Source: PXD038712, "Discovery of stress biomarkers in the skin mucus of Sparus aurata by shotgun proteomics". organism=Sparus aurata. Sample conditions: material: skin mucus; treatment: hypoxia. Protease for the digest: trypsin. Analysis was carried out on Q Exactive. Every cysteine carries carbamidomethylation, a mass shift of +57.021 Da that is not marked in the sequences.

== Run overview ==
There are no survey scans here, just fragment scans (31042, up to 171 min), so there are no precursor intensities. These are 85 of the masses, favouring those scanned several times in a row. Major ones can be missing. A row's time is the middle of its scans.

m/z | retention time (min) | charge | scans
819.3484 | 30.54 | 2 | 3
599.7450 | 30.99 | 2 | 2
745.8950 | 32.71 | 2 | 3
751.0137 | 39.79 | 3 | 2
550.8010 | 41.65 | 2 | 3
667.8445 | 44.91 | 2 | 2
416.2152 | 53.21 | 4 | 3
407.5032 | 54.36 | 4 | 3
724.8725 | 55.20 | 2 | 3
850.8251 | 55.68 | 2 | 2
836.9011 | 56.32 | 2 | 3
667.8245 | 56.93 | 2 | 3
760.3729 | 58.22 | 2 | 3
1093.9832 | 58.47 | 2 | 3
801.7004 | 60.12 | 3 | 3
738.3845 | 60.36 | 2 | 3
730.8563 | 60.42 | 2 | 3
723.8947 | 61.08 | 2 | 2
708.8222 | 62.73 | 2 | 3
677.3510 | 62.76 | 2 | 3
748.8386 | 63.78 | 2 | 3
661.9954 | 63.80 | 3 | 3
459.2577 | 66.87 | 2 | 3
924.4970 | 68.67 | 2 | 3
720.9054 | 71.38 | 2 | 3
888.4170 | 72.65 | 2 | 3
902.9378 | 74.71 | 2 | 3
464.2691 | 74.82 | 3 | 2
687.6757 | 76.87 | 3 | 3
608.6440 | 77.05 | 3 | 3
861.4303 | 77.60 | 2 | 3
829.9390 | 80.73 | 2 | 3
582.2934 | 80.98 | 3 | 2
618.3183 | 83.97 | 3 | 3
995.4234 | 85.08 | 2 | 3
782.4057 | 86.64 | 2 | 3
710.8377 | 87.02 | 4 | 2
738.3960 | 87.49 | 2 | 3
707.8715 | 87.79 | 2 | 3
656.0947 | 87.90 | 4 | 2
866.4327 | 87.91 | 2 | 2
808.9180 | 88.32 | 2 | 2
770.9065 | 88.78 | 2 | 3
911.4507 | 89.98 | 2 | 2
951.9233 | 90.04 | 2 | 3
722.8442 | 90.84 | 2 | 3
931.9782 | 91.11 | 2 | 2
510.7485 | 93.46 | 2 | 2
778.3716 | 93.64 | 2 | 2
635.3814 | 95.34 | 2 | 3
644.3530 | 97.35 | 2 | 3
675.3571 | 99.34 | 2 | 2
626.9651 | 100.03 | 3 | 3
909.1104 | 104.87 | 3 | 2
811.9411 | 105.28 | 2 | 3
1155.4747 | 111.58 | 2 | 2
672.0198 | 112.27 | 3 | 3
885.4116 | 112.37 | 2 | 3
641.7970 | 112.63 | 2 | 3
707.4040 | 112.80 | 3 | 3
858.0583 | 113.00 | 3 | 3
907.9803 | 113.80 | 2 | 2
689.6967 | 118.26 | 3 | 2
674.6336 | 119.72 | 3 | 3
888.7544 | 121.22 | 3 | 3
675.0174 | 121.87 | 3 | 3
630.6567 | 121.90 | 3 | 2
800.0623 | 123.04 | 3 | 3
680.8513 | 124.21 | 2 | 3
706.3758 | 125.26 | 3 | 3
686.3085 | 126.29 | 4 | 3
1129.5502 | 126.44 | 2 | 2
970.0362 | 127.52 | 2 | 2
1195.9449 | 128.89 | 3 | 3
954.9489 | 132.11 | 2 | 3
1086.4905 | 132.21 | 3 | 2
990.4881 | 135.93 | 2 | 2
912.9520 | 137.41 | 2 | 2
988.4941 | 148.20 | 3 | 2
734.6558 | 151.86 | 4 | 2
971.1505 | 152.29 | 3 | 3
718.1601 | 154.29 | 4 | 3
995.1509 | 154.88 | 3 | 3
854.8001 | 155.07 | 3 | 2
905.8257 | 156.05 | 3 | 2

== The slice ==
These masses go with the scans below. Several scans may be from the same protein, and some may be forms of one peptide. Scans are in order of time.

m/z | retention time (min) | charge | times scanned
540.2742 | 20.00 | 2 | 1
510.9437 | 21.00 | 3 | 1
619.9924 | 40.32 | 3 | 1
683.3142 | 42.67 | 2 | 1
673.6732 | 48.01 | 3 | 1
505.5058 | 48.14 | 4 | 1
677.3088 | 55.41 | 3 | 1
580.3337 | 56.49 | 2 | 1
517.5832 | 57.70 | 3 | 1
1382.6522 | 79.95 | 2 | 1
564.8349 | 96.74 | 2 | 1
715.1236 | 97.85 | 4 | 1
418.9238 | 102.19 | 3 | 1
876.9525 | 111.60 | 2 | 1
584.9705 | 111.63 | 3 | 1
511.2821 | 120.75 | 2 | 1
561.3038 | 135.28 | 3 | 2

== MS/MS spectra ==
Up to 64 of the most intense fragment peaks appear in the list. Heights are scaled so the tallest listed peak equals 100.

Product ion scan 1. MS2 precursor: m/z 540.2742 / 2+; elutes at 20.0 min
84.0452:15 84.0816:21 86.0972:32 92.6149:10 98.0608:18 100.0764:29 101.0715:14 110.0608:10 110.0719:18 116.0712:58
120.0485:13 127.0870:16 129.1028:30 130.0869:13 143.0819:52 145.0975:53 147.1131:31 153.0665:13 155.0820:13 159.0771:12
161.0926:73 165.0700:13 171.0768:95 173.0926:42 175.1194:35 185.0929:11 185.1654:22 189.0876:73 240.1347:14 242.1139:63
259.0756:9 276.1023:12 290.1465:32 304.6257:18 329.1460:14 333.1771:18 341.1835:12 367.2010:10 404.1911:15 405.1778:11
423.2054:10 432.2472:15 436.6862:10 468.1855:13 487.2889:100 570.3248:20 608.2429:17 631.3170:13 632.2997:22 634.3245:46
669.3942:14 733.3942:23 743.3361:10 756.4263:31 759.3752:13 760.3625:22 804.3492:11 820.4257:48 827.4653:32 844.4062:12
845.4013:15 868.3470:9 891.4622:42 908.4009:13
Interpretation: STASVM[Oxidation]PSGVK
Confidence: 0.99
Source protein: Sulfide:quinone oxidoreductase, mitochondrial (SQOR, A0A671WFM4)
Ion assignments:
84.0452:15 [?] 84.0816:21 [imm K-NH3] 86.0972:32 [?] 92.6149:10 [?] 98.0608:18 [?] 100.0764:29 [?] 101.0715:14 [?] 110.0608:10 [?] 110.0719:18 [?] 116.0712:58 [?]
120.0485:13 [?] 127.0870:16 [?] 129.1028:30 [y1-H2O+] 130.0869:13 [y1-NH3+] 143.0819:52 [?] 145.0975:53 [?] 147.1131:31 [y1+] 153.0665:13 [?] 155.0820:13 [?] 159.0771:12 [?]
161.0926:73 [a2+] 165.0700:13 [?] 171.0768:95 [b2-H2O+] 173.0926:42 [?] 175.1194:35 [?] 185.0929:11 [?] 185.1654:22 [?] 189.0876:73 [b2+] 240.1347:14 [?] 242.1139:63 [b3-H2O+]
259.0756:9 [?] 276.1023:12 [?] 290.1465:32 [?] 304.6257:18 [?] 329.1460:14 [b4-H2O+] 333.1771:18 [?] 341.1835:12 [int(PSGV)] 367.2010:10 [y7++] 404.1911:15 [?] 405.1778:11 [?]
423.2054:10 [?] 432.2472:15 [?] 436.6862:10 [?] 468.1855:13 [?] 487.2889:100 [y5+] 570.3248:20 [y6-CH4SO+] 608.2429:17 [?] 631.3170:13 [?] 632.2997:22 [?] 634.3245:46 [y6+]
669.3942:14 [y7-CH4SO+] 733.3942:23 [y7+] 743.3361:10 [?] 756.4263:31 [y8-CH4SO+] 759.3752:13 [?] 760.3625:22 [?] 804.3492:11 [?] 820.4257:48 [y8+] 827.4653:32 [y9-CH4SO+] 844.4062:12 [?]
845.4013:15 [?] 868.3470:9 [?] 891.4622:42 [y9+] 908.4009:13 [?]

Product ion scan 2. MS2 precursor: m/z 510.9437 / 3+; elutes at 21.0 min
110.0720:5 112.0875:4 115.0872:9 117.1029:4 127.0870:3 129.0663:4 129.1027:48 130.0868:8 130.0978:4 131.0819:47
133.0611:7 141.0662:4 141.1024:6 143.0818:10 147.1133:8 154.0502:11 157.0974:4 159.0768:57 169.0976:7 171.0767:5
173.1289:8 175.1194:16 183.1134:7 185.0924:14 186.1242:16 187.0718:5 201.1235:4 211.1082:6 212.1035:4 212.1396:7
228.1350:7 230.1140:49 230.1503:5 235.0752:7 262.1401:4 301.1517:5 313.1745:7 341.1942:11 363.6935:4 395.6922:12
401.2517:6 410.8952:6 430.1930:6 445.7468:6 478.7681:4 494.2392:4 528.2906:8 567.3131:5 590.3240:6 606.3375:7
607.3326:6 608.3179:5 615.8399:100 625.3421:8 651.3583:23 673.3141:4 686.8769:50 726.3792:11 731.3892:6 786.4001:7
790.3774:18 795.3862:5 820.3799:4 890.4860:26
Interpretation: SAAAPSRPPAPPQQR
Confidence: 0.99
Source protein: SH3 domain-containing YSC84-like protein 1 (sh3yl1, A0A671UAL2)
Ion assignments:
110.0720:5 [?] 112.0875:4 [imm R-NH3] 115.0872:9 [int(AA-CO)] 117.1029:4 [?] 127.0870:3 [?] 129.0663:4 [?] 129.1027:48 [?] 130.0868:8 [?] 130.0978:4 [?] 131.0819:47 [a2+]
133.0611:7 [?] 141.0662:4 [b2-H2O+] 141.1024:6 [int(AP-CO)] 143.0818:10 [int(AA)] 147.1133:8 [?] 154.0502:11 [?] 157.0974:4 [int(PS-CO)] 159.0768:57 [b2+] 169.0976:7 [int(AP)] 171.0767:5 [?]
173.1289:8 [?] 175.1194:16 [y1+] 183.1134:7 [?] 185.0924:14 [int(PS)] 186.1242:16 [?] 187.0718:5 [?] 201.1235:4 [?] 211.1082:6 [?] 212.1035:4 [b3-H2O+] 212.1396:7 [?]
228.1350:7 [?] 230.1140:49 [b3+] 230.1503:5 [?] 235.0752:7 [?] 262.1401:4 [?] 301.1517:5 [b4+] 313.1745:7 [y5++] 341.1942:11 [int(PSR)] 363.6935:4 [?] 395.6922:12 [?]
401.2517:6 [?] 410.8952:6 [?] 430.1930:6 [?] 445.7468:6 [y8++] 478.7681:4 [?] 494.2392:4 [?] 528.2906:8 [y4+] 567.3131:5 [y10++] 590.3240:6 [?] 606.3375:7 [int(PSRPPA)]
607.3326:6 [y11-NH3++] 608.3179:5 [y5-NH3+] 615.8399:100 [y11++] 625.3421:8 [y5+] 651.3583:23 [y12++] 673.3141:4 [?] 686.8769:50 [y13++] 726.3792:11 [?] 731.3892:6 [?] 786.4001:7 [?]
790.3774:18 [?] 795.3862:5 [?] 820.3799:4 [?] 890.4860:26 [y8+]

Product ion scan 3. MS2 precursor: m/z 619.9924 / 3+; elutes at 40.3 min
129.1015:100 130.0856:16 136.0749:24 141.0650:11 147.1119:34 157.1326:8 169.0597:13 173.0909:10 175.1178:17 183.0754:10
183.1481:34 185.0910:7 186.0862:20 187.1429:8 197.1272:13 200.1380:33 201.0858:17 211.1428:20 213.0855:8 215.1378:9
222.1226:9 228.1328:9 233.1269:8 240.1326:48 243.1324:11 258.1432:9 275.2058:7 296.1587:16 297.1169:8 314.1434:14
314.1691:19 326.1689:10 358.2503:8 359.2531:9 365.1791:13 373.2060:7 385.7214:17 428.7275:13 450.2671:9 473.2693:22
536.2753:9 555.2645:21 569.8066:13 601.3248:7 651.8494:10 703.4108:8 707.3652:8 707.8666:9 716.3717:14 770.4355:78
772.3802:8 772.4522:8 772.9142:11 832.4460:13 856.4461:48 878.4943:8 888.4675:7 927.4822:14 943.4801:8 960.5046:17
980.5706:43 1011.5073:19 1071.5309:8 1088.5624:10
Interpretation: ANQIETLQQENNSLKK
Confidence: 0.99
Source protein: Golgin A3 (GOLGA3, A0A671TGZ9)
Ion assignments:
129.1015:100 [y1-H2O+] 130.0856:16 [y1-NH3+] 136.0749:24 [?] 141.0650:11 [?] 147.1119:34 [y1+] 157.1326:8 [?] 169.0597:13 [b2-NH3+] 173.0909:10 [?] 175.1178:17 [?] 183.0754:10 [?]
183.1481:34 [?] 185.0910:7 [?] 186.0862:20 [b2+] 187.1429:8 [?] 197.1272:13 [?] 200.1380:33 [?] 201.0858:17 [?] 211.1428:20 [?] 213.0855:8 [?] 215.1378:9 [?]
222.1226:9 [?] 228.1328:9 [?] 233.1269:8 [?] 240.1326:48 [?] 243.1324:11 [?] 258.1432:9 [?] 275.2058:7 [y2+] 296.1587:16 [?] 297.1169:8 [b3-NH3+] 314.1434:14 [b3+]
314.1691:19 [?] 326.1689:10 [?] 358.2503:8 [?] 359.2531:9 [?] 365.1791:13 [?] 373.2060:7 [?] 385.7214:17 [?] 428.7275:13 [?] 450.2671:9 [?] 473.2693:22 [?]
536.2753:9 [y9-NH3++] 555.2645:21 [?] 569.8066:13 [?] 601.3248:7 [y10++] 651.8494:10 [y11++] 703.4108:8 [y6+] 707.3652:8 [y12-H2O++] 707.8666:9 [y12-H2O++ M+1] 716.3717:14 [y12++] 770.4355:78 [?]
772.3802:8 [?] 772.4522:8 [?] 772.9142:11 [y13++] 832.4460:13 [y7+] 856.4461:48 [?] 878.4943:8 [?] 888.4675:7 [?] 927.4822:14 [?] 943.4801:8 [y8-NH3+] 960.5046:17 [y8+]
980.5706:43 [?] 1011.5073:19 [?] 1071.5309:8 [y9-NH3+] 1088.5624:10 [y9+]

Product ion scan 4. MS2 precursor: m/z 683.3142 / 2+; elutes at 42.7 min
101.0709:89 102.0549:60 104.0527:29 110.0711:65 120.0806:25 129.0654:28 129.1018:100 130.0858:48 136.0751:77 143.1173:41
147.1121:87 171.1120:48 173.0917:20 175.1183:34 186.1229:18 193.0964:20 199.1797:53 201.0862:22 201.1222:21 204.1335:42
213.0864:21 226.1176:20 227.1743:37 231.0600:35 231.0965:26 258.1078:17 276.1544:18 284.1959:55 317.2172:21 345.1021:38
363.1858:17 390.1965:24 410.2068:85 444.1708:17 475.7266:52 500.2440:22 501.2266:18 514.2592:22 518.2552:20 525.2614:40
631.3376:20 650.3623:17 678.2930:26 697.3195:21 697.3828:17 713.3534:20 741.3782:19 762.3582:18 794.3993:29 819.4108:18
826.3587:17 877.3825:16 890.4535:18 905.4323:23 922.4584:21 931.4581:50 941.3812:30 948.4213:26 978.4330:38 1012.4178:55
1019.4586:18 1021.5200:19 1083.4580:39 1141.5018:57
Interpretation: DDNVQYLQNEK
Confidence: 0.90
Source protein: Golgin A3 (GOLGA3, A0A671TGZ9)
Ion assignments:
101.0709:89 [imm Q] 102.0549:60 [imm E] 104.0527:29 [?] 110.0711:65 [?] 120.0806:25 [?] 129.0654:28 [?] 129.1018:100 [y1-H2O+] 130.0858:48 [y1-NH3+] 136.0751:77 [imm Y] 143.1173:41 [?]
147.1121:87 [y1+] 171.1120:48 [?] 173.0917:20 [?] 175.1183:34 [?] 186.1229:18 [?] 193.0964:20 [?] 199.1797:53 [?] 201.0862:22 [?] 201.1222:21 [?] 204.1335:42 [?]
213.0864:21 [?] 226.1176:20 [?] 227.1743:37 [?] 231.0600:35 [b2+] 231.0965:26 [?] 258.1078:17 [?] 276.1544:18 [y2+] 284.1959:55 [?] 317.2172:21 [?] 345.1021:38 [b3+]
363.1858:17 [?] 390.1965:24 [y3+] 410.2068:85 [?] 444.1708:17 [b4+] 475.7266:52 [?] 500.2440:22 [y4-H2O+] 501.2266:18 [y4-NH3+] 514.2592:22 [?] 518.2552:20 [y4+] 525.2614:40 [?]
631.3376:20 [y5+] 650.3623:17 [?] 678.2930:26 [?] 697.3195:21 [?] 697.3828:17 [?] 713.3534:20 [?] 741.3782:19 [?] 762.3582:18 [?] 794.3993:29 [y6+] 819.4108:18 [?]
826.3587:17 [?] 877.3825:16 [?] 890.4535:18 [?] 905.4323:23 [y7-NH3+] 922.4584:21 [y7+] 931.4581:50 [?] 941.3812:30 [?] 948.4213:26 [?] 978.4330:38 [?] 1012.4178:55 [?]
1019.4586:18 [?] 1021.5200:19 [y8+] 1083.4580:39 [?] 1141.5018:57 [?]

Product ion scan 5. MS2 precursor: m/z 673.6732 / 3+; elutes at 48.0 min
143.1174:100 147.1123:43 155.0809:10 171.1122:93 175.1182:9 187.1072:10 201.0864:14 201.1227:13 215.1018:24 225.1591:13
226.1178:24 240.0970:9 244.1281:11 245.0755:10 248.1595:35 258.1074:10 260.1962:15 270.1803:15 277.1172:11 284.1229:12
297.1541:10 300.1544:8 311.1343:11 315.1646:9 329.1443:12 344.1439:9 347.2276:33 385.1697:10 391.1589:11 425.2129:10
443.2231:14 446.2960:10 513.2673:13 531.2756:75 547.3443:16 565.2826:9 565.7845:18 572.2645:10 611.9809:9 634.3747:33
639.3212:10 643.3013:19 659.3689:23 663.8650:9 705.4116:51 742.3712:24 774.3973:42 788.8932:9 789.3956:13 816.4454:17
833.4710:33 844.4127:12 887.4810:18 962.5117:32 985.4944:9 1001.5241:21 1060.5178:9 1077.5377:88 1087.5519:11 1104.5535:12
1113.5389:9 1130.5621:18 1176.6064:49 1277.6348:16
Interpretation: ADKQEAVFENLDKPGETK
Confidence: 0.99
Source protein: Sulfide:quinone oxidoreductase, mitochondrial (SQOR, A0A671WFM4)
Ion assignments:
143.1174:100 [?] 147.1123:43 [y1+] 155.0809:10 [?] 171.1122:93 [?] 175.1182:9 [?] 187.1072:10 [?] 201.0864:14 [?] 201.1227:13 [?] 215.1018:24 [?] 225.1591:13 [?]
226.1178:24 [?] 240.0970:9 [?] 244.1281:11 [?] 245.0755:10 [?] 248.1595:35 [y2+] 258.1074:10 [?] 260.1962:15 [?] 270.1803:15 [?] 277.1172:11 [?] 284.1229:12 [int(PGE)]
297.1541:10 [b3-H2O+] 300.1544:8 [int(EAV)] 311.1343:11 [int(QEA-H2O)] 315.1646:9 [b3+] 329.1443:12 [int(QEA)] 344.1439:9 [?] 347.2276:33 [?] 385.1697:10 [int(PGET)] 391.1589:11 [int(FEN)] 425.2129:10 [b4-H2O+]
443.2231:14 [b4+] 446.2960:10 [?] 513.2673:13 [y5-H2O+] 531.2756:75 [y5+] 547.3443:16 [?] 565.2826:9 [?] 565.7845:18 [y10++] 572.2645:10 [b5+] 611.9809:9 [?] 634.3747:33 [?]
639.3212:10 [y11++] 643.3013:19 [b6+] 659.3689:23 [y6+] 663.8650:9 [?] 705.4116:51 [?] 742.3712:24 [b7+] 774.3973:42 [y7+] 788.8932:9 [y14++] 789.3956:13 [y14++ M+1] 816.4454:17 [?]
833.4710:33 [?] 844.4127:12 [y15-NH3++] 887.4810:18 [y8+] 962.5117:32 [?] 985.4944:9 [?] 1001.5241:21 [y9+] 1060.5178:9 [?] 1077.5377:88 [?] 1087.5519:11 [?] 1104.5535:12 [?]
1113.5389:9 [y10-NH3+] 1130.5621:18 [y10+] 1176.6064:49 [?] 1277.6348:16 [y11+]

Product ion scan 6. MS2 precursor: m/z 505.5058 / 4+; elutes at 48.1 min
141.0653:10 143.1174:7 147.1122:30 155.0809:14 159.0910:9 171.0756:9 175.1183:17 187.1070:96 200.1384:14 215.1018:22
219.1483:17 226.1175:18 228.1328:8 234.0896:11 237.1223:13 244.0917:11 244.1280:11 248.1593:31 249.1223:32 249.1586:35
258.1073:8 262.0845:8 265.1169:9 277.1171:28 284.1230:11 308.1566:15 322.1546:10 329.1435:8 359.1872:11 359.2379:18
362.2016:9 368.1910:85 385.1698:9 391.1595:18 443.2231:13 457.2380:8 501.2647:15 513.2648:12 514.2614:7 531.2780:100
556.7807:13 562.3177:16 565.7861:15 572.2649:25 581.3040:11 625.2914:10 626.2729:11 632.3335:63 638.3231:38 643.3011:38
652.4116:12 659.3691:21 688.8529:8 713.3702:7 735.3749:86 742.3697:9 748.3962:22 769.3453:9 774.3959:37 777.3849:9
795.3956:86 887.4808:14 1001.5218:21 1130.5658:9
Same neutral mass as scan 5, in a different charge state and at about the same time. The peaks in common include that scan's y2+, y5+, y6+, y7+, y8+, y9+, y10+ and y10++.
Interpretation: ADKQEAVFENLDKPGETK
Confidence: 0.99
Source protein: Sulfide:quinone oxidoreductase, mitochondrial (SQOR, A0A671WFM4)
Ion assignments:
141.0653:10 [?] 143.1174:7 [?] 147.1122:30 [y1+] 155.0809:14 [?] 159.0910:9 [?] 171.0756:9 [?] 175.1183:17 [?] 187.1070:96 [?] 200.1384:14 [?] 215.1018:22 [?]
219.1483:17 [?] 226.1175:18 [?] 228.1328:8 [?] 234.0896:11 [?] 237.1223:13 [?] 244.0917:11 [?] 244.1280:11 [?] 248.1593:31 [y2+] 249.1223:32 [?] 249.1586:35 [?]
258.1073:8 [?] 262.0845:8 [?] 265.1169:9 [?] 277.1171:28 [?] 284.1230:11 [int(PGE)] 308.1566:15 [?] 322.1546:10 [b6++] 329.1435:8 [int(QEA)] 359.1872:11 [y3-H2O+] 359.2379:18 [?]
362.2016:9 [?] 368.1910:85 [?] 385.1698:9 [int(PGET)] 391.1595:18 [int(FEN)] 443.2231:13 [b4+] 457.2380:8 [int(KQEA)] 501.2647:15 [y9++] 513.2648:12 [y5-H2O+] 514.2614:7 [?] 531.2780:100 [y5+]
556.7807:13 [y10-H2O++] 562.3177:16 [?] 565.7861:15 [y10++] 572.2649:25 [b5+] 581.3040:11 [?] 625.2914:10 [b6-H2O+] 626.2729:11 [b6-NH3+] 632.3335:63 [?] 638.3231:38 [?] 643.3011:38 [b6+]
652.4116:12 [?] 659.3691:21 [y6+] 688.8529:8 [y12++] 713.3702:7 [?] 735.3749:86 [?] 742.3697:9 [b7+] 748.3962:22 [?] 769.3453:9 [?] 774.3959:37 [y7+] 777.3849:9 [?]
795.3956:86 [?] 887.4808:14 [y8+] 1001.5218:21 [y9+] 1130.5658:9 [y10+]

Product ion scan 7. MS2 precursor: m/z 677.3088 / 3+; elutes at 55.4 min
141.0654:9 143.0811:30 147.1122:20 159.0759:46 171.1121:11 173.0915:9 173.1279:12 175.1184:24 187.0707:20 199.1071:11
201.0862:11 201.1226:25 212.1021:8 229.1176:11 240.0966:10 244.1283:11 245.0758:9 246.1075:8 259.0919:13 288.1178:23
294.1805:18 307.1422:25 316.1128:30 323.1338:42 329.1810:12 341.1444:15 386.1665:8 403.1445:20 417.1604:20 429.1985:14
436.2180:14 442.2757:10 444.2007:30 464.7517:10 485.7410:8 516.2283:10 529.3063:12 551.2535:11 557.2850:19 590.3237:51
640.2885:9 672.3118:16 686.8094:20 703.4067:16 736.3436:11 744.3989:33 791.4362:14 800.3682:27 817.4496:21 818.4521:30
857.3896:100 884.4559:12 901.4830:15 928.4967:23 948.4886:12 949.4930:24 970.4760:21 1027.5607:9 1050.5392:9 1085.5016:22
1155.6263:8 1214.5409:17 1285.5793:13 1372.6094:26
Interpretation: AATGEEVSAEDLGGADLHCK
Confidence: 0.99
Source protein: Methylcrotonoyl-CoA carboxylase beta chain, mitochondrial (MCCC2, A0A671XJV2)
Ion assignments:
141.0654:9 [?] 143.0811:30 [b2+] 147.1122:20 [y1+] 159.0759:46 [?] 171.1121:11 [?] 173.0915:9 [?] 173.1279:12 [?] 175.1184:24 [?] 187.0707:20 [?] 199.1071:11 [?]
201.0862:11 [?] 201.1226:25 [?] 212.1021:8 [?] 229.1176:11 [?] 240.0966:10 [?] 244.1283:11 [b3+] 245.0758:9 [?] 246.1075:8 [?] 259.0919:13 [?] 288.1178:23 [int(TGE)]
294.1805:18 [?] 307.1422:25 [y2+] 316.1128:30 [int(GEE)] 323.1338:42 [?] 329.1810:12 [?] 341.1444:15 [?] 386.1665:8 [?] 403.1445:20 [int(SAED)] 417.1604:20 [int(TGEE)] 429.1985:14 [y8++]
436.2180:14 [?] 442.2757:10 [?] 444.2007:30 [y3+] 464.7517:10 [?] 485.7410:8 [y9++] 516.2283:10 [?] 529.3063:12 [?] 551.2535:11 [?] 557.2850:19 [y4+] 590.3237:51 [?]
640.2885:9 [b7-H2O+] 672.3118:16 [y5+] 686.8094:20 [y13++] 703.4067:16 [?] 736.3436:11 [y14++] 744.3989:33 [?] 791.4362:14 [?] 800.3682:27 [y7+] 817.4496:21 [?] 818.4521:30 [?]
857.3896:100 [y8+] 884.4559:12 [?] 901.4830:15 [?] 928.4967:23 [?] 948.4886:12 [?] 949.4930:24 [?] 970.4760:21 [y9+] 1027.5607:9 [?] 1050.5392:9 [?] 1085.5016:22 [y10+]
1155.6263:8 [?] 1214.5409:17 [y11+] 1285.5793:13 [y12+] 1372.6094:26 [y13+]
Further peaks fit a co-eluting peptide: TGSGTMNLGGSLTR (2+), giving b2+ 159.08, y1+ 175.12, b3+ 246.11, y6+ 590.32, y7+ 703.41, y8+ 817.45, y9+ 948.49

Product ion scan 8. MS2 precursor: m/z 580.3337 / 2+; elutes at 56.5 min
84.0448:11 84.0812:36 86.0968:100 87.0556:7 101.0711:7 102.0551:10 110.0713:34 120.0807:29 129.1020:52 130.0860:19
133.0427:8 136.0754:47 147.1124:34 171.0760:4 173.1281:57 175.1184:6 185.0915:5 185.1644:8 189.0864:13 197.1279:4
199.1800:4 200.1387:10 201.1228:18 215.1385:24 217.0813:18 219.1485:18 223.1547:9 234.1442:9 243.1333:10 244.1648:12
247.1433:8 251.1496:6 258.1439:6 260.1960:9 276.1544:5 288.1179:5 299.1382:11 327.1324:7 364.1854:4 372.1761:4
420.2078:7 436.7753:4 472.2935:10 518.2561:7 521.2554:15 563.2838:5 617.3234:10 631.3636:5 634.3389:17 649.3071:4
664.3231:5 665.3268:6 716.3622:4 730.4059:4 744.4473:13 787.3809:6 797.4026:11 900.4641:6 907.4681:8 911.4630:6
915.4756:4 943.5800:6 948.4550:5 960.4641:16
Interpretation: SEAKLEEILK
Confidence: 0.99
Source protein: Coronin (CORO1C, A0A671X2Y6)
Ion assignments:
84.0448:11 [imm E-H2O] 84.0812:36 [imm K-NH3] 86.0968:100 [imm L/I] 87.0556:7 [?] 101.0711:7 [?] 102.0551:10 [imm E] 110.0713:34 [?] 120.0807:29 [?] 129.1020:52 [y1-H2O+] 130.0860:19 [y1-NH3+]
133.0427:8 [?] 136.0754:47 [?] 147.1124:34 [y1+] 171.0760:4 [?] 173.1281:57 [?] 175.1184:6 [?] 185.0915:5 [?] 185.1644:8 [?] 189.0864:13 [a2+] 197.1279:4 [?]
199.1800:4 [?] 200.1387:10 [?] 201.1228:18 [?] 215.1385:24 [?] 217.0813:18 [b2+] 219.1485:18 [?] 223.1547:9 [?] 234.1442:9 [?] 243.1333:10 [?] 244.1648:12 [?]
247.1433:8 [?] 251.1496:6 [?] 258.1439:6 [?] 260.1960:9 [y2+] 276.1544:5 [?] 288.1179:5 [b3+] 299.1382:11 [?] 327.1324:7 [?] 364.1854:4 [?] 372.1761:4 [int(LEE)]
420.2078:7 [?] 436.7753:4 [y7++] 472.2935:10 [y8++] 518.2561:7 [?] 521.2554:15 [?] 563.2838:5 [?] 617.3234:10 [?] 631.3636:5 [y5+] 634.3389:17 [?] 649.3071:4 [?]
664.3231:5 [?] 665.3268:6 [?] 716.3622:4 [?] 730.4059:4 [?] 744.4473:13 [y6+] 787.3809:6 [b7+] 797.4026:11 [?] 900.4641:6 [b8+] 907.4681:8 [?] 911.4630:6 [?]
915.4756:4 [?] 943.5800:6 [y8+] 948.4550:5 [?] 960.4641:16 [?]
Further peaks fit a co-eluting peptide: SIYYITGESK (2+), giving b2+ 201.12, y2+ 234.14, b3+ 364.19, y4+ 420.21, y5+ 521.26, y6+ 634.34, y7+ 797.40, y8+ 960.46

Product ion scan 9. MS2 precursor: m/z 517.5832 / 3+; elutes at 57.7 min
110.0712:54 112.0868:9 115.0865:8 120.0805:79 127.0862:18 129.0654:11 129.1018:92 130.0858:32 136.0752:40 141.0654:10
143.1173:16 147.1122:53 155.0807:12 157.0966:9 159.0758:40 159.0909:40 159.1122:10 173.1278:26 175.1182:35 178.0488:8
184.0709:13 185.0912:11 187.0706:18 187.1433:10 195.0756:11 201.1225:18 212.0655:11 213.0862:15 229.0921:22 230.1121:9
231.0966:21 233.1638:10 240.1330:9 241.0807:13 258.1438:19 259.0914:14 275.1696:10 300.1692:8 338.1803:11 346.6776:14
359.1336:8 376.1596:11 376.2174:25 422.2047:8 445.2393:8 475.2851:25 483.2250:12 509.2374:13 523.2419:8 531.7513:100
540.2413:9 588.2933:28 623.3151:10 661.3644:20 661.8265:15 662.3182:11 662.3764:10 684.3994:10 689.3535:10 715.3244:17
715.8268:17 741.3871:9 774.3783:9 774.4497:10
Interpretation: NNFLPSADMETRR
Confidence: 0.99
Source protein: ubiquitinyl hydrolase 1 (USP9X, A0A671XWB2)
Ion assignments:
110.0712:54 [?] 112.0868:9 [imm R-NH3] 115.0865:8 [?] 120.0805:79 [imm F] 127.0862:18 [?] 129.0654:11 [?] 129.1018:92 [?] 130.0858:32 [?] 136.0752:40 [?] 141.0654:10 [?]
143.1173:16 [?] 147.1122:53 [?] 155.0807:12 [?] 157.0966:9 [?] 159.0758:40 [?] 159.0909:40 [?] 159.1122:10 [?] 173.1278:26 [?] 175.1182:35 [y1+] 178.0488:8 [?]
184.0709:13 [?] 185.0912:11 [?] 187.0706:18 [?] 187.1433:10 [?] 195.0756:11 [?] 201.1225:18 [?] 212.0655:11 [b2-NH3+] 213.0862:15 [?] 229.0921:22 [b2+] 230.1121:9 [?]
231.0966:21 [?] 233.1638:10 [?] 240.1330:9 [?] 241.0807:13 [?] 258.1438:19 [?] 259.0914:14 [?] 275.1696:10 [?] 300.1692:8 [?] 338.1803:11 [?] 346.6776:14 [y5++]
359.1336:8 [b3-NH3+] 376.1596:11 [b3+] 376.2174:25 [?] 422.2047:8 [?] 445.2393:8 [int(FLPS)] 475.2851:25 [?] 483.2250:12 [y8++] 509.2374:13 [?] 523.2419:8 [y9-NH3++] 531.7513:100 [y9++]
540.2413:9 [?] 588.2933:28 [y10++] 623.3151:10 [?] 661.3644:20 [?] 661.8265:15 [y11++] 662.3182:11 [?] 662.3764:10 [?] 684.3994:10 [?] 689.3535:10 [?] 715.3244:17 [?]
715.8268:17 [?] 741.3871:9 [?] 774.3783:9 [?] 774.4497:10 [?]

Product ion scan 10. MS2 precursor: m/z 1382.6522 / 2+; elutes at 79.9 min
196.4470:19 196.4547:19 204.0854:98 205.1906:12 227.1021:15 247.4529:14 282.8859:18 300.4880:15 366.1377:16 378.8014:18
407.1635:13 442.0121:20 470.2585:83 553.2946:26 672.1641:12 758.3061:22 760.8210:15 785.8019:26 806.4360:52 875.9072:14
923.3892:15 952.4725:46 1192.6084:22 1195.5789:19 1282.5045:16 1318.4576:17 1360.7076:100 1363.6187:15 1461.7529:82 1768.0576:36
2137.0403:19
Interpretation: AQENWESTEEVTPAPTSTPAPAPPKE
Confidence: 0.60
Source protein: ubiquitinyl hydrolase 1 (USP9X, A0A671XWB2), if the peptide is right
Ion assignments:
196.4470:19 [?] 196.4547:19 [?] 204.0854:98 [?] 205.1906:12 [?] 227.1021:15 [?] 247.4529:14 [?] 282.8859:18 [?] 300.4880:15 [?] 366.1377:16 [?] 378.8014:18 [?]
407.1635:13 [?] 442.0121:20 [?] 470.2585:83 [y4+] 553.2946:26 [?] 672.1641:12 [?] 758.3061:22 [b6+] 760.8210:15 [?] 785.8019:26 [?] 806.4360:52 [y8+] 875.9072:14 [?]
923.3892:15 [?] 952.4725:46 [?] 1192.6084:22 [y12+] 1195.5789:19 [?] 1282.5045:16 [?] 1318.4576:17 [?] 1360.7076:100 [y14+] 1363.6187:15 [?] 1461.7529:82 [y15+] 1768.0576:36 [?]
2137.0403:19 [?]

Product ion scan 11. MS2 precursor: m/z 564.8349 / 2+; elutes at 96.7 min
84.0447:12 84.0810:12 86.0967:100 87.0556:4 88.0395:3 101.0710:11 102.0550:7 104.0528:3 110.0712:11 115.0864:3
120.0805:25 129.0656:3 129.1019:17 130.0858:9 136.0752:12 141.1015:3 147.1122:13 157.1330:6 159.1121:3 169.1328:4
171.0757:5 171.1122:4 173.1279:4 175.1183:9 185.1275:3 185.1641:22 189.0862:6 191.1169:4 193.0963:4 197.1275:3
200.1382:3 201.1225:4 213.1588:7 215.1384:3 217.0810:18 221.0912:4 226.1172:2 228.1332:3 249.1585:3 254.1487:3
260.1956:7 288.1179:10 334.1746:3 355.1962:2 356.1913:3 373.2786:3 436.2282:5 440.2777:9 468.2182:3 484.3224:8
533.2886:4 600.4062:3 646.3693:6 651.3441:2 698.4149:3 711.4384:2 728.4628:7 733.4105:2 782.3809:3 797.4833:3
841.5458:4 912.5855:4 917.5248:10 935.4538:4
Interpretation: TDAIQNILLK
Confidence: 0.99
Source protein: Bactericidal permeability-increasing protein (bpifcl, A0A671VJD1)
Ion assignments:
84.0447:12 [imm Q-NH3] 84.0810:12 [imm K-NH3] 86.0967:100 [imm L/I] 87.0556:4 [imm N] 88.0395:3 [imm D] 101.0710:11 [imm Q] 102.0550:7 [?] 104.0528:3 [?] 110.0712:11 [?] 115.0864:3 [?]
120.0805:25 [?] 129.0656:3 [?] 129.1019:17 [y1-H2O+] 130.0858:9 [y1-NH3+] 136.0752:12 [?] 141.1015:3 [?] 147.1122:13 [y1+] 157.1330:6 [?] 159.1121:3 [?] 169.1328:4 [?]
171.0757:5 [?] 171.1122:4 [?] 173.1279:4 [?] 175.1183:9 [?] 185.1275:3 [?] 185.1641:22 [?] 189.0862:6 [a2+] 191.1169:4 [?] 193.0963:4 [?] 197.1275:3 [?]
200.1382:3 [?] 201.1225:4 [?] 213.1588:7 [?] 215.1384:3 [?] 217.0810:18 [b2+] 221.0912:4 [?] 226.1172:2 [?] 228.1332:3 [?] 249.1585:3 [?] 254.1487:3 [?]
260.1956:7 [y2+] 288.1179:10 [b3+] 334.1746:3 [?] 355.1962:2 [?] 356.1913:3 [int(IQN)] 373.2786:3 [y3+] 436.2282:5 [?] 440.2777:9 [?] 468.2182:3 [?] 484.3224:8 [?]
533.2886:4 [?] 600.4062:3 [y5+] 646.3693:6 [?] 651.3441:2 [?] 698.4149:3 [?] 711.4384:2 [y6-NH3+] 728.4628:7 [y6+] 733.4105:2 [?] 782.3809:3 [?] 797.4833:3 [?]
841.5458:4 [y7+] 912.5855:4 [y8+] 917.5248:10 [?] 935.4538:4 [?]
Further peaks fit a co-eluting peptide: GYIVVDPVLR (2+), giving y1+ 175.12, b2+ 221.09, b3+ 334.17, y4+ 484.32, y6+ 698.41, y7+ 797.48

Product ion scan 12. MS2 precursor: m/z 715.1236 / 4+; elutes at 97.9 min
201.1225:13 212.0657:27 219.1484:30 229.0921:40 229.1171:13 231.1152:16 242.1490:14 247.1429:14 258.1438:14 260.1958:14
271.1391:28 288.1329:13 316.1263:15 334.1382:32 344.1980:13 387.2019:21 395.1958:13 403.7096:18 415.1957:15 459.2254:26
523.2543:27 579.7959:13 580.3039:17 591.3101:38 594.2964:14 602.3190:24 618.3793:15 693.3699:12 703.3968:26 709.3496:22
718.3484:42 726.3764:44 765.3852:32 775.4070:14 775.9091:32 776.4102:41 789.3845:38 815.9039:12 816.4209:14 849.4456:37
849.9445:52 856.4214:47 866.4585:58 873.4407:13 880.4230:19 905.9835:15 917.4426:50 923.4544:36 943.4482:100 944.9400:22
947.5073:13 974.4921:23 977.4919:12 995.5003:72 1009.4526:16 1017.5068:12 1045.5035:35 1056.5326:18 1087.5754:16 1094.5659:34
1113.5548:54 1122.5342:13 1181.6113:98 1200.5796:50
Interpretation: VSRYPDAQQLFVGNVPHDVDKTELK at M+2
Confidence: 0.90
Source protein: GTPase activating protein (SH3 domain) binding protein 1 (G3BP1, A0A671US19)
Ion assignments:
201.1225:13 [?] 212.0657:27 [?] 219.1484:30 [?] 229.0921:40 [?] 229.1171:13 [?] 231.1152:16 [?] 242.1490:14 [?] 247.1429:14 [?] 258.1438:14 [?] 260.1958:14 [y2+]
271.1391:28 [int(VGN)] 288.1329:13 [?] 316.1263:15 [?] 334.1382:32 [?] 344.1980:13 [?] 387.2019:21 [?] 395.1958:13 [b7++] 403.7096:18 [?] 415.1957:15 [?] 459.2254:26 [b8++]
523.2543:27 [b9++] 579.7959:13 [b10++] 580.3039:17 [?] 591.3101:38 [y10++] 594.2964:14 [?] 602.3190:24 [?] 618.3793:15 [y5+] 693.3699:12 [?] 703.3968:26 [?] 709.3496:22 [?]
718.3484:42 [b6+] 726.3764:44 [y13++] 765.3852:32 [?] 775.4070:14 [?] 775.9091:32 [y14++] 776.4102:41 [y14++ M+1] 789.3845:38 [b7+] 815.9039:12 [?] 816.4209:14 [?] 849.4456:37 [y15++]
849.9445:52 [y15++ M+1] 856.4214:47 [?] 866.4585:58 [?] 873.4407:13 [?] 880.4230:19 [?] 905.9835:15 [y16++] 917.4426:50 [b8+] 923.4544:36 [?] 943.4482:100 [?] 944.9400:22 [?]
947.5073:13 [y8+] 974.4921:23 [?] 977.4919:12 [?] 995.5003:72 [?] 1009.4526:16 [?] 1017.5068:12 [a9+] 1045.5035:35 [b9+] 1056.5326:18 [?] 1087.5754:16 [?] 1094.5659:34 [?]
1113.5548:54 [?] 1122.5342:13 [?] 1181.6113:98 [y10+] 1200.5796:50 [?]

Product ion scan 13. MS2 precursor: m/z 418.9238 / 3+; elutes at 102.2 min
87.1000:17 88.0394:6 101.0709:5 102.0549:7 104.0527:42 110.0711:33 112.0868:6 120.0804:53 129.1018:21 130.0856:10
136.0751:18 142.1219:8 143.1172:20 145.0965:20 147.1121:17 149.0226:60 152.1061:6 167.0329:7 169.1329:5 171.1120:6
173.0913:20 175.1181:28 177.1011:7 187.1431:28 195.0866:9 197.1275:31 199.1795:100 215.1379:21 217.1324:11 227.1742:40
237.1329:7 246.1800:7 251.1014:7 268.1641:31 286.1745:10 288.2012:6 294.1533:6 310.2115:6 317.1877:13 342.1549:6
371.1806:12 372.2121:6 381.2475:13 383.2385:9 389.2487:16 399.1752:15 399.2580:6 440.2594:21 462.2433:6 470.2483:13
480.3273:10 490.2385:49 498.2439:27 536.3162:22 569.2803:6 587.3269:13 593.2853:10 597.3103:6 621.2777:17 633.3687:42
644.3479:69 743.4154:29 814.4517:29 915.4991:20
Interpretation: LLLTAVGFGHVK
Confidence: 0.99
Source protein: ubiquitinyl hydrolase 1 (USP9X, A0A671XWB2)
Ion assignments:
87.1000:17 [?] 88.0394:6 [?] 101.0709:5 [?] 102.0549:7 [?] 104.0527:42 [?] 110.0711:33 [imm H] 112.0868:6 [?] 120.0804:53 [imm F] 129.1018:21 [y1-H2O+] 130.0856:10 [y1-NH3+]
136.0751:18 [?] 142.1219:8 [?] 143.1172:20 [?] 145.0965:20 [?] 147.1121:17 [y1+] 149.0226:60 [?] 152.1061:6 [?] 167.0329:7 [?] 169.1329:5 [?] 171.1120:6 [?]
173.0913:20 [?] 175.1181:28 [?] 177.1011:7 [?] 187.1431:28 [?] 195.0866:9 [?] 197.1275:31 [?] 199.1795:100 [a2+] 215.1379:21 [?] 217.1324:11 [?] 227.1742:40 [b2+]
237.1329:7 [?] 246.1800:7 [y2+] 251.1014:7 [?] 268.1641:31 [int(LTA-H2O)] 286.1745:10 [int(LTA)] 288.2012:6 [?] 294.1533:6 [int(GHV)] 310.2115:6 [?] 317.1877:13 [?] 342.1549:6 [int(FGH)]
371.1806:12 [?] 372.2121:6 [y7++] 381.2475:13 [?] 383.2385:9 [y3+] 389.2487:16 [?] 399.1752:15 [int(GFGH)] 399.2580:6 [int(LLTA)] 440.2594:21 [y4+] 462.2433:6 [?] 470.2483:13 [?]
480.3273:10 [?] 490.2385:49 [?] 498.2439:27 [?] 536.3162:22 [?] 569.2803:6 [?] 587.3269:13 [y5+] 593.2853:10 [?] 597.3103:6 [?] 621.2777:17 [?] 633.3687:42 [?]
644.3479:69 [y6+] 743.4154:29 [y7+] 814.4517:29 [y8+] 915.4991:20 [y9+]

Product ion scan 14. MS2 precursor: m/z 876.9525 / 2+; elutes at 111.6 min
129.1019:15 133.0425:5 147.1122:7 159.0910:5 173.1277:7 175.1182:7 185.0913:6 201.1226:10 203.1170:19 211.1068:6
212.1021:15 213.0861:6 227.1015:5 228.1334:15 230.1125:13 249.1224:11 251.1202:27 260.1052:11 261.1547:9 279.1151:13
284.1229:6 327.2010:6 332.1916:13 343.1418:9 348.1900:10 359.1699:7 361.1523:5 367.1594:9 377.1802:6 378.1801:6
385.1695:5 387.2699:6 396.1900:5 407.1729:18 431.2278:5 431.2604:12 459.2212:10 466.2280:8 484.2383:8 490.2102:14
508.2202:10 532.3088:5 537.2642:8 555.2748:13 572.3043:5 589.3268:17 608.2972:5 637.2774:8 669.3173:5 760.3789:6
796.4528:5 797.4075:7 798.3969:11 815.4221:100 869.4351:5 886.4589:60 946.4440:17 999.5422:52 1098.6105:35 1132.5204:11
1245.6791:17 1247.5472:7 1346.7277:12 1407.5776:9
Interpretation: FMQTFVLAPEGTVANK
Confidence: 0.99
Source protein: GTPase activating protein (SH3 domain) binding protein 1 (G3BP1, A0A671US19)
Ion assignments:
129.1019:15 [y1-H2O+] 133.0425:5 [?] 147.1122:7 [y1+] 159.0910:5 [?] 173.1277:7 [int(TV-CO)] 175.1182:7 [?] 185.0913:6 [?] 201.1226:10 [int(TV)] 203.1170:19 [?] 211.1068:6 [?]
212.1021:15 [int(QT-H2O)] 213.0861:6 [?] 227.1015:5 [int(PE)] 228.1334:15 [?] 230.1125:13 [int(QT)] 249.1224:11 [int(TF)] 251.1202:27 [a2+] 260.1052:11 [int(MQ)] 261.1547:9 [y2+] 279.1151:13 [b2+]
284.1229:6 [int(PEG)] 327.2010:6 [?] 332.1916:13 [y3+] 343.1418:9 [int(MQT-H2O)] 348.1900:10 [int(TFV)] 359.1699:7 [int(QTF-H2O)] 361.1523:5 [int(MQT)] 367.1594:9 [?] 377.1802:6 [int(QTF)] 378.1801:6 [?]
385.1695:5 [int(PEGT)] 387.2699:6 [?] 396.1900:5 [?] 407.1729:18 [b3+] 431.2278:5 [?] 431.2604:12 [y4+] 459.2212:10 [?] 466.2280:8 [?] 484.2383:8 [int(PEGTV)] 490.2102:14 [b4-H2O+]
508.2202:10 [b4+] 532.3088:5 [y5+] 537.2642:8 [?] 555.2748:13 [int(PEGTVA)] 572.3043:5 [y6-NH3+] 589.3268:17 [y6+] 608.2972:5 [?] 637.2774:8 [b5-H2O+] 669.3173:5 [?] 760.3789:6 [?]
796.4528:5 [?] 797.4075:7 [y8-H2O+] 798.3969:11 [y8-NH3+] 815.4221:100 [y8+] 869.4351:5 [y9-NH3+] 886.4589:60 [y9+] 946.4440:17 [?] 999.5422:52 [y10+] 1098.6105:35 [y11+] 1132.5204:11 [?]
1245.6791:17 [y12+] 1247.5472:7 [?] 1346.7277:12 [y13+] 1407.5776:9 [?]

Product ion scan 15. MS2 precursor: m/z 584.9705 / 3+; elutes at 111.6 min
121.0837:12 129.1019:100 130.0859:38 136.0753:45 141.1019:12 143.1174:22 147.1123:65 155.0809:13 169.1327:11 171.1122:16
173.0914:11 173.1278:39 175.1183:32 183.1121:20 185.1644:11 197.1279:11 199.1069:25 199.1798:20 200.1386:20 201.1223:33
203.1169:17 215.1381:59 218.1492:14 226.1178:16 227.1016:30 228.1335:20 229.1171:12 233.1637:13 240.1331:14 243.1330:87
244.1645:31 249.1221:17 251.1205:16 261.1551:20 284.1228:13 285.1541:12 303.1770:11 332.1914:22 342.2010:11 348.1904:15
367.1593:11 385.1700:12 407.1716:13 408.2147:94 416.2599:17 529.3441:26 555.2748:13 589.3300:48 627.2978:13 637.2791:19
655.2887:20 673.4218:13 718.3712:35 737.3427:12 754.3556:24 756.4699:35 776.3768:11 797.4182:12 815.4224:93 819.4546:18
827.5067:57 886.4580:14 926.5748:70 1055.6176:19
Same neutral mass as scan 14, at another charge and at about the same time. Recurring here: scan 14's b3+, y1+, y2+, y3+, y6+, y8+ and y9+.
Interpretation: FMQTFVLAPEGTVANK
Confidence: 0.99
Source protein: GTPase activating protein (SH3 domain) binding protein 1 (G3BP1, A0A671US19)
Ion assignments:
121.0837:12 [?] 129.1019:100 [y1-H2O+] 130.0859:38 [y1-NH3+] 136.0753:45 [?] 141.1019:12 [?] 143.1174:22 [?] 147.1123:65 [y1+] 155.0809:13 [?] 169.1327:11 [?] 171.1122:16 [?]
173.0914:11 [?] 173.1278:39 [?] 175.1183:32 [?] 183.1121:20 [?] 185.1644:11 [?] 197.1279:11 [?] 199.1069:25 [?] 199.1798:20 [?] 200.1386:20 [?] 201.1223:33 [?]
203.1169:17 [?] 215.1381:59 [?] 218.1492:14 [?] 226.1178:16 [?] 227.1016:30 [?] 228.1335:20 [?] 229.1171:12 [?] 233.1637:13 [?] 240.1331:14 [?] 243.1330:87 [?]
244.1645:31 [?] 249.1221:17 [?] 251.1205:16 [a2+] 261.1551:20 [y2+] 284.1228:13 [int(PEG)] 285.1541:12 [int(VAN)] 303.1770:11 [?] 332.1914:22 [y3+] 342.2010:11 [?] 348.1904:15 [int(TFV)]
367.1593:11 [?] 385.1700:12 [int(PEGT)] 407.1716:13 [b3+] 408.2147:94 [y8++] 416.2599:17 [?] 529.3441:26 [?] 555.2748:13 [int(PEGTVA)] 589.3300:48 [y6+] 627.2978:13 [a5+] 637.2791:19 [b5-H2O+]
655.2887:20 [b5+] 673.4218:13 [?] 718.3712:35 [y7+] 737.3427:12 [?] 754.3556:24 [b6+] 756.4699:35 [?] 776.3768:11 [?] 797.4182:12 [y8-H2O+] 815.4224:93 [y8+] 819.4546:18 [?]
827.5067:57 [?] 886.4580:14 [y9+] 926.5748:70 [?] 1055.6176:19 [?]
Further peaks fit a co-eluting peptide: IEVANLLLQR (2+), giving y1+ 175.12, b2+ 243.13, y2+ 303.18, b3+ 342.20, y3+ 416.26, y4+ 529.34, y6+ 756.47, y7+ 827.51, y8+ 926.57, y9+ 1055.62

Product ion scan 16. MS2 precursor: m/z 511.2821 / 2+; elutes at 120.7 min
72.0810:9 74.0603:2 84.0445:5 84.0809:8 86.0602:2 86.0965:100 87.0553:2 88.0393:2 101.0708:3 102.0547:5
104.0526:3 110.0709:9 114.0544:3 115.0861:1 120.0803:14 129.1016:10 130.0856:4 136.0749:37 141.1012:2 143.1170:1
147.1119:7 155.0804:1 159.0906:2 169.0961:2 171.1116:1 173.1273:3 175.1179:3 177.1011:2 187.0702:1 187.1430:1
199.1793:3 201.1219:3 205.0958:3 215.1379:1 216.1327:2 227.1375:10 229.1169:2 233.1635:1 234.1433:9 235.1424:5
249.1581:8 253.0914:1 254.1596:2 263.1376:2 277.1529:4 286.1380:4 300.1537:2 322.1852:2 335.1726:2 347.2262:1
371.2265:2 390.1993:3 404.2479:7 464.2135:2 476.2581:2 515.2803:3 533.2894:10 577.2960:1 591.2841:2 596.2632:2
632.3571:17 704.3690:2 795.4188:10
Interpretation: [Acetyl]-ALYVEGLSK
Confidence: 0.99
Source protein: UTP--glucose-1-phosphate uridylyltransferase (UGP2, A0A671TX71)
Ion assignments:
72.0810:9 [imm V] 74.0603:2 [?] 84.0445:5 [imm E-H2O] 84.0809:8 [imm K-NH3] 86.0602:2 [a1+] 86.0965:100 [imm L/I] 87.0553:2 [?] 88.0393:2 [?] 101.0708:3 [?] 102.0547:5 [imm E]
104.0526:3 [?] 110.0709:9 [?] 114.0544:3 [b1+] 115.0861:1 [?] 120.0803:14 [?] 129.1016:10 [y1-H2O+] 130.0856:4 [y1-NH3+] 136.0749:37 [imm Y] 141.1012:2 [?] 143.1170:1 [int(GL-CO)]
147.1119:7 [y1+] 155.0804:1 [?] 159.0906:2 [?] 169.0961:2 [?] 171.1116:1 [int(GL)] 173.1273:3 [int(LS-CO)] 175.1179:3 [?] 177.1011:2 [?] 187.0702:1 [int(EG)] 187.1430:1 [?]
199.1793:3 [?] 201.1219:3 [int(LS)] 205.0958:3 [?] 215.1379:1 [?] 216.1327:2 [y2-H2O+] 227.1375:10 [b2+] 229.1169:2 [int(VE)] 233.1635:1 [?] 234.1433:9 [y2+] 235.1424:5 [int(YV-CO)]
249.1581:8 [int(LY-CO)] 253.0914:1 [?] 254.1596:2 [?] 263.1376:2 [int(YV)] 277.1529:4 [int(LY)] 286.1380:4 [int(VEG)] 300.1537:2 [int(EGL)] 322.1852:2 [?] 335.1726:2 [?] 347.2262:1 [y3+]
371.2265:2 [?] 390.1993:3 [b3+] 404.2479:7 [y4+] 464.2135:2 [?] 476.2581:2 [?] 515.2803:3 [y5-H2O+] 533.2894:10 [y5+] 577.2960:1 [?] 591.2841:2 [?] 596.2632:2 [?]
632.3571:17 [y6+] 704.3690:2 [?] 795.4188:10 [y7+]
Further peaks fit a co-eluting peptide: TLHDELEIIEGMK (3+), giving b2+ 215.14, y3+ 335.17, y4+ 464.21, y5+ 577.30, b5+ 596.26

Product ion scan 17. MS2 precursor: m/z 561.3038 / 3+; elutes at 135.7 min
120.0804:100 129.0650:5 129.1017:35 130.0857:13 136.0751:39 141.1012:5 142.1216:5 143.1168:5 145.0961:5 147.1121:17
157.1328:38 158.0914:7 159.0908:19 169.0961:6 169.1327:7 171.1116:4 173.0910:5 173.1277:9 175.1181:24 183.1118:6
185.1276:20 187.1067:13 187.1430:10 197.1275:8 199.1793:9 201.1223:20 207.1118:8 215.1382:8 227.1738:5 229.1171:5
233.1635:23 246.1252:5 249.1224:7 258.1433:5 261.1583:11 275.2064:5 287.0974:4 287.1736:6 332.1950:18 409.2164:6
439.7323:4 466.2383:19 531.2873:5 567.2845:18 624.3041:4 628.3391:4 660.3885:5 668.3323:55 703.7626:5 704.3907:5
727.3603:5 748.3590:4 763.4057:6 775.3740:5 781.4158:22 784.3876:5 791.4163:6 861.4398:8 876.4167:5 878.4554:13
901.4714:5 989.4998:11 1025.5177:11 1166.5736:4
Interpretation: AIFLADGNVLTTGFSR
Confidence: 0.99
Source protein: Coronin (CORO1C, A0A671X2Y6)
Ion assignments:
120.0804:100 [imm F] 129.0650:5 [?] 129.1017:35 [?] 130.0857:13 [?] 136.0751:39 [?] 141.1012:5 [?] 142.1216:5 [?] 143.1168:5 [?] 145.0961:5 [?] 147.1121:17 [?]
157.1328:38 [a2+] 158.0914:7 [y1-NH3+] 159.0908:19 [?] 169.0961:6 [?] 169.1327:7 [?] 171.1116:4 [?] 173.0910:5 [?] 173.1277:9 [?] 175.1181:24 [y1+] 183.1118:6 [?]
185.1276:20 [b2+] 187.1067:13 [?] 187.1430:10 [int(LT-CO)] 197.1275:8 [int(LT-H2O)] 199.1793:9 [?] 201.1223:20 [?] 207.1118:8 [?] 215.1382:8 [int(LT)] 227.1738:5 [?] 229.1171:5 [?]
233.1635:23 [int(IF-CO)] 246.1252:5 [?] 249.1224:7 [?] 258.1433:5 [?] 261.1583:11 [int(IF)] 275.2064:5 [?] 287.0974:4 [int(DGN)] 287.1736:6 [?] 332.1950:18 [b3+] 409.2164:6 [y3+]
439.7323:4 [?] 466.2383:19 [y4+] 531.2873:5 [?] 567.2845:18 [y5+] 624.3041:4 [?] 628.3391:4 [?] 660.3885:5 [?] 668.3323:55 [y6+] 703.7626:5 [?] 704.3907:5 [?]
727.3603:5 [?] 748.3590:4 [?] 763.4057:6 [y7-H2O+] 775.3740:5 [?] 781.4158:22 [y7+] 784.3876:5 [b8-H2O+] 791.4163:6 [?] 861.4398:8 [?] 876.4167:5 [?] 878.4554:13 [?]
901.4714:5 [b9+] 989.4998:11 [?] 1025.5177:11 [?] 1166.5736:4 [y11+]

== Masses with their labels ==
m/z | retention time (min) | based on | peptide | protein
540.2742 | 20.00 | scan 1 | STASVM[Oxidation]PSGVK | SQOR
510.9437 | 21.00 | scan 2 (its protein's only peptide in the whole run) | SAAAPSRPPAPPQQR | sh3yl1 (rests on one peptide)
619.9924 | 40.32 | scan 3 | ANQIETLQQENNSLKK | GOLGA3
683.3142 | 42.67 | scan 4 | DDNVQYLQNEK | GOLGA3
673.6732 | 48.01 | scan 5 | ADKQEAVFENLDKPGETK | SQOR
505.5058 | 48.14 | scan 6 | ADKQEAVFENLDKPGETK | SQOR
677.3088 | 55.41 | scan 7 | AATGEEVSAEDLGGADLHCK | MCCC2
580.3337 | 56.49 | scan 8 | SEAKLEEILK | CORO1C
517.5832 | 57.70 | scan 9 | NNFLPSADMETRR | USP9X
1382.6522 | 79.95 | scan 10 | AQENWESTEEVTPAPTSTPAPAPPKE (uncertain) | USP9X, if the peptide is right
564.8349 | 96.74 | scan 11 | TDAIQNILLK | bpifcl
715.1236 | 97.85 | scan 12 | VSRYPDAQQLFVGNVPHDVDKTELK at M+2 | G3BP1
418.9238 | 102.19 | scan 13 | LLLTAVGFGHVK | USP9X
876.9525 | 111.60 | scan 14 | FMQTFVLAPEGTVANK | G3BP1
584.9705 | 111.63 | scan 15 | FMQTFVLAPEGTVANK | G3BP1
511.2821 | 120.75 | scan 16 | [Acetyl]-ALYVEGLSK | UGP2
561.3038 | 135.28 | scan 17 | AIFLADGNVLTTGFSR | CORO1C

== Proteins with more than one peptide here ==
- Scans 1, 5 and 6: 2 peptides of Sulfide:quinone oxidoreductase, mitochondrial (SQOR, A0A671WFM4). These scans cover residues 160-170 and 326-343 of its 508 residues.
- Scans 3 and 4: 2 peptides of Golgin A3 (GOLGA3, A0A671TGZ9). These scans cover residues 803-813 and 859-874 of its 1538 residues.
- Scans 8 and 17: 2 peptides of Coronin (CORO1C, A0A671X2Y6). These scans cover residues 925-940 and 1137-1146 of its 1174 residues.
- Scans 9 and 13: 2 peptides of ubiquitinyl hydrolase 1 (USP9X, A0A671XWB2). These scans cover residues 1150-1162 and 1174-1185 of its 2616 residues. Scan 10 may belong here too.
- Scans 12, 14 and 15: 2 peptides of GTPase activating protein (SH3 domain) binding protein 1 (G3BP1, A0A671US19). These scans cover residues 108-123 and 350-374 of its 497 residues.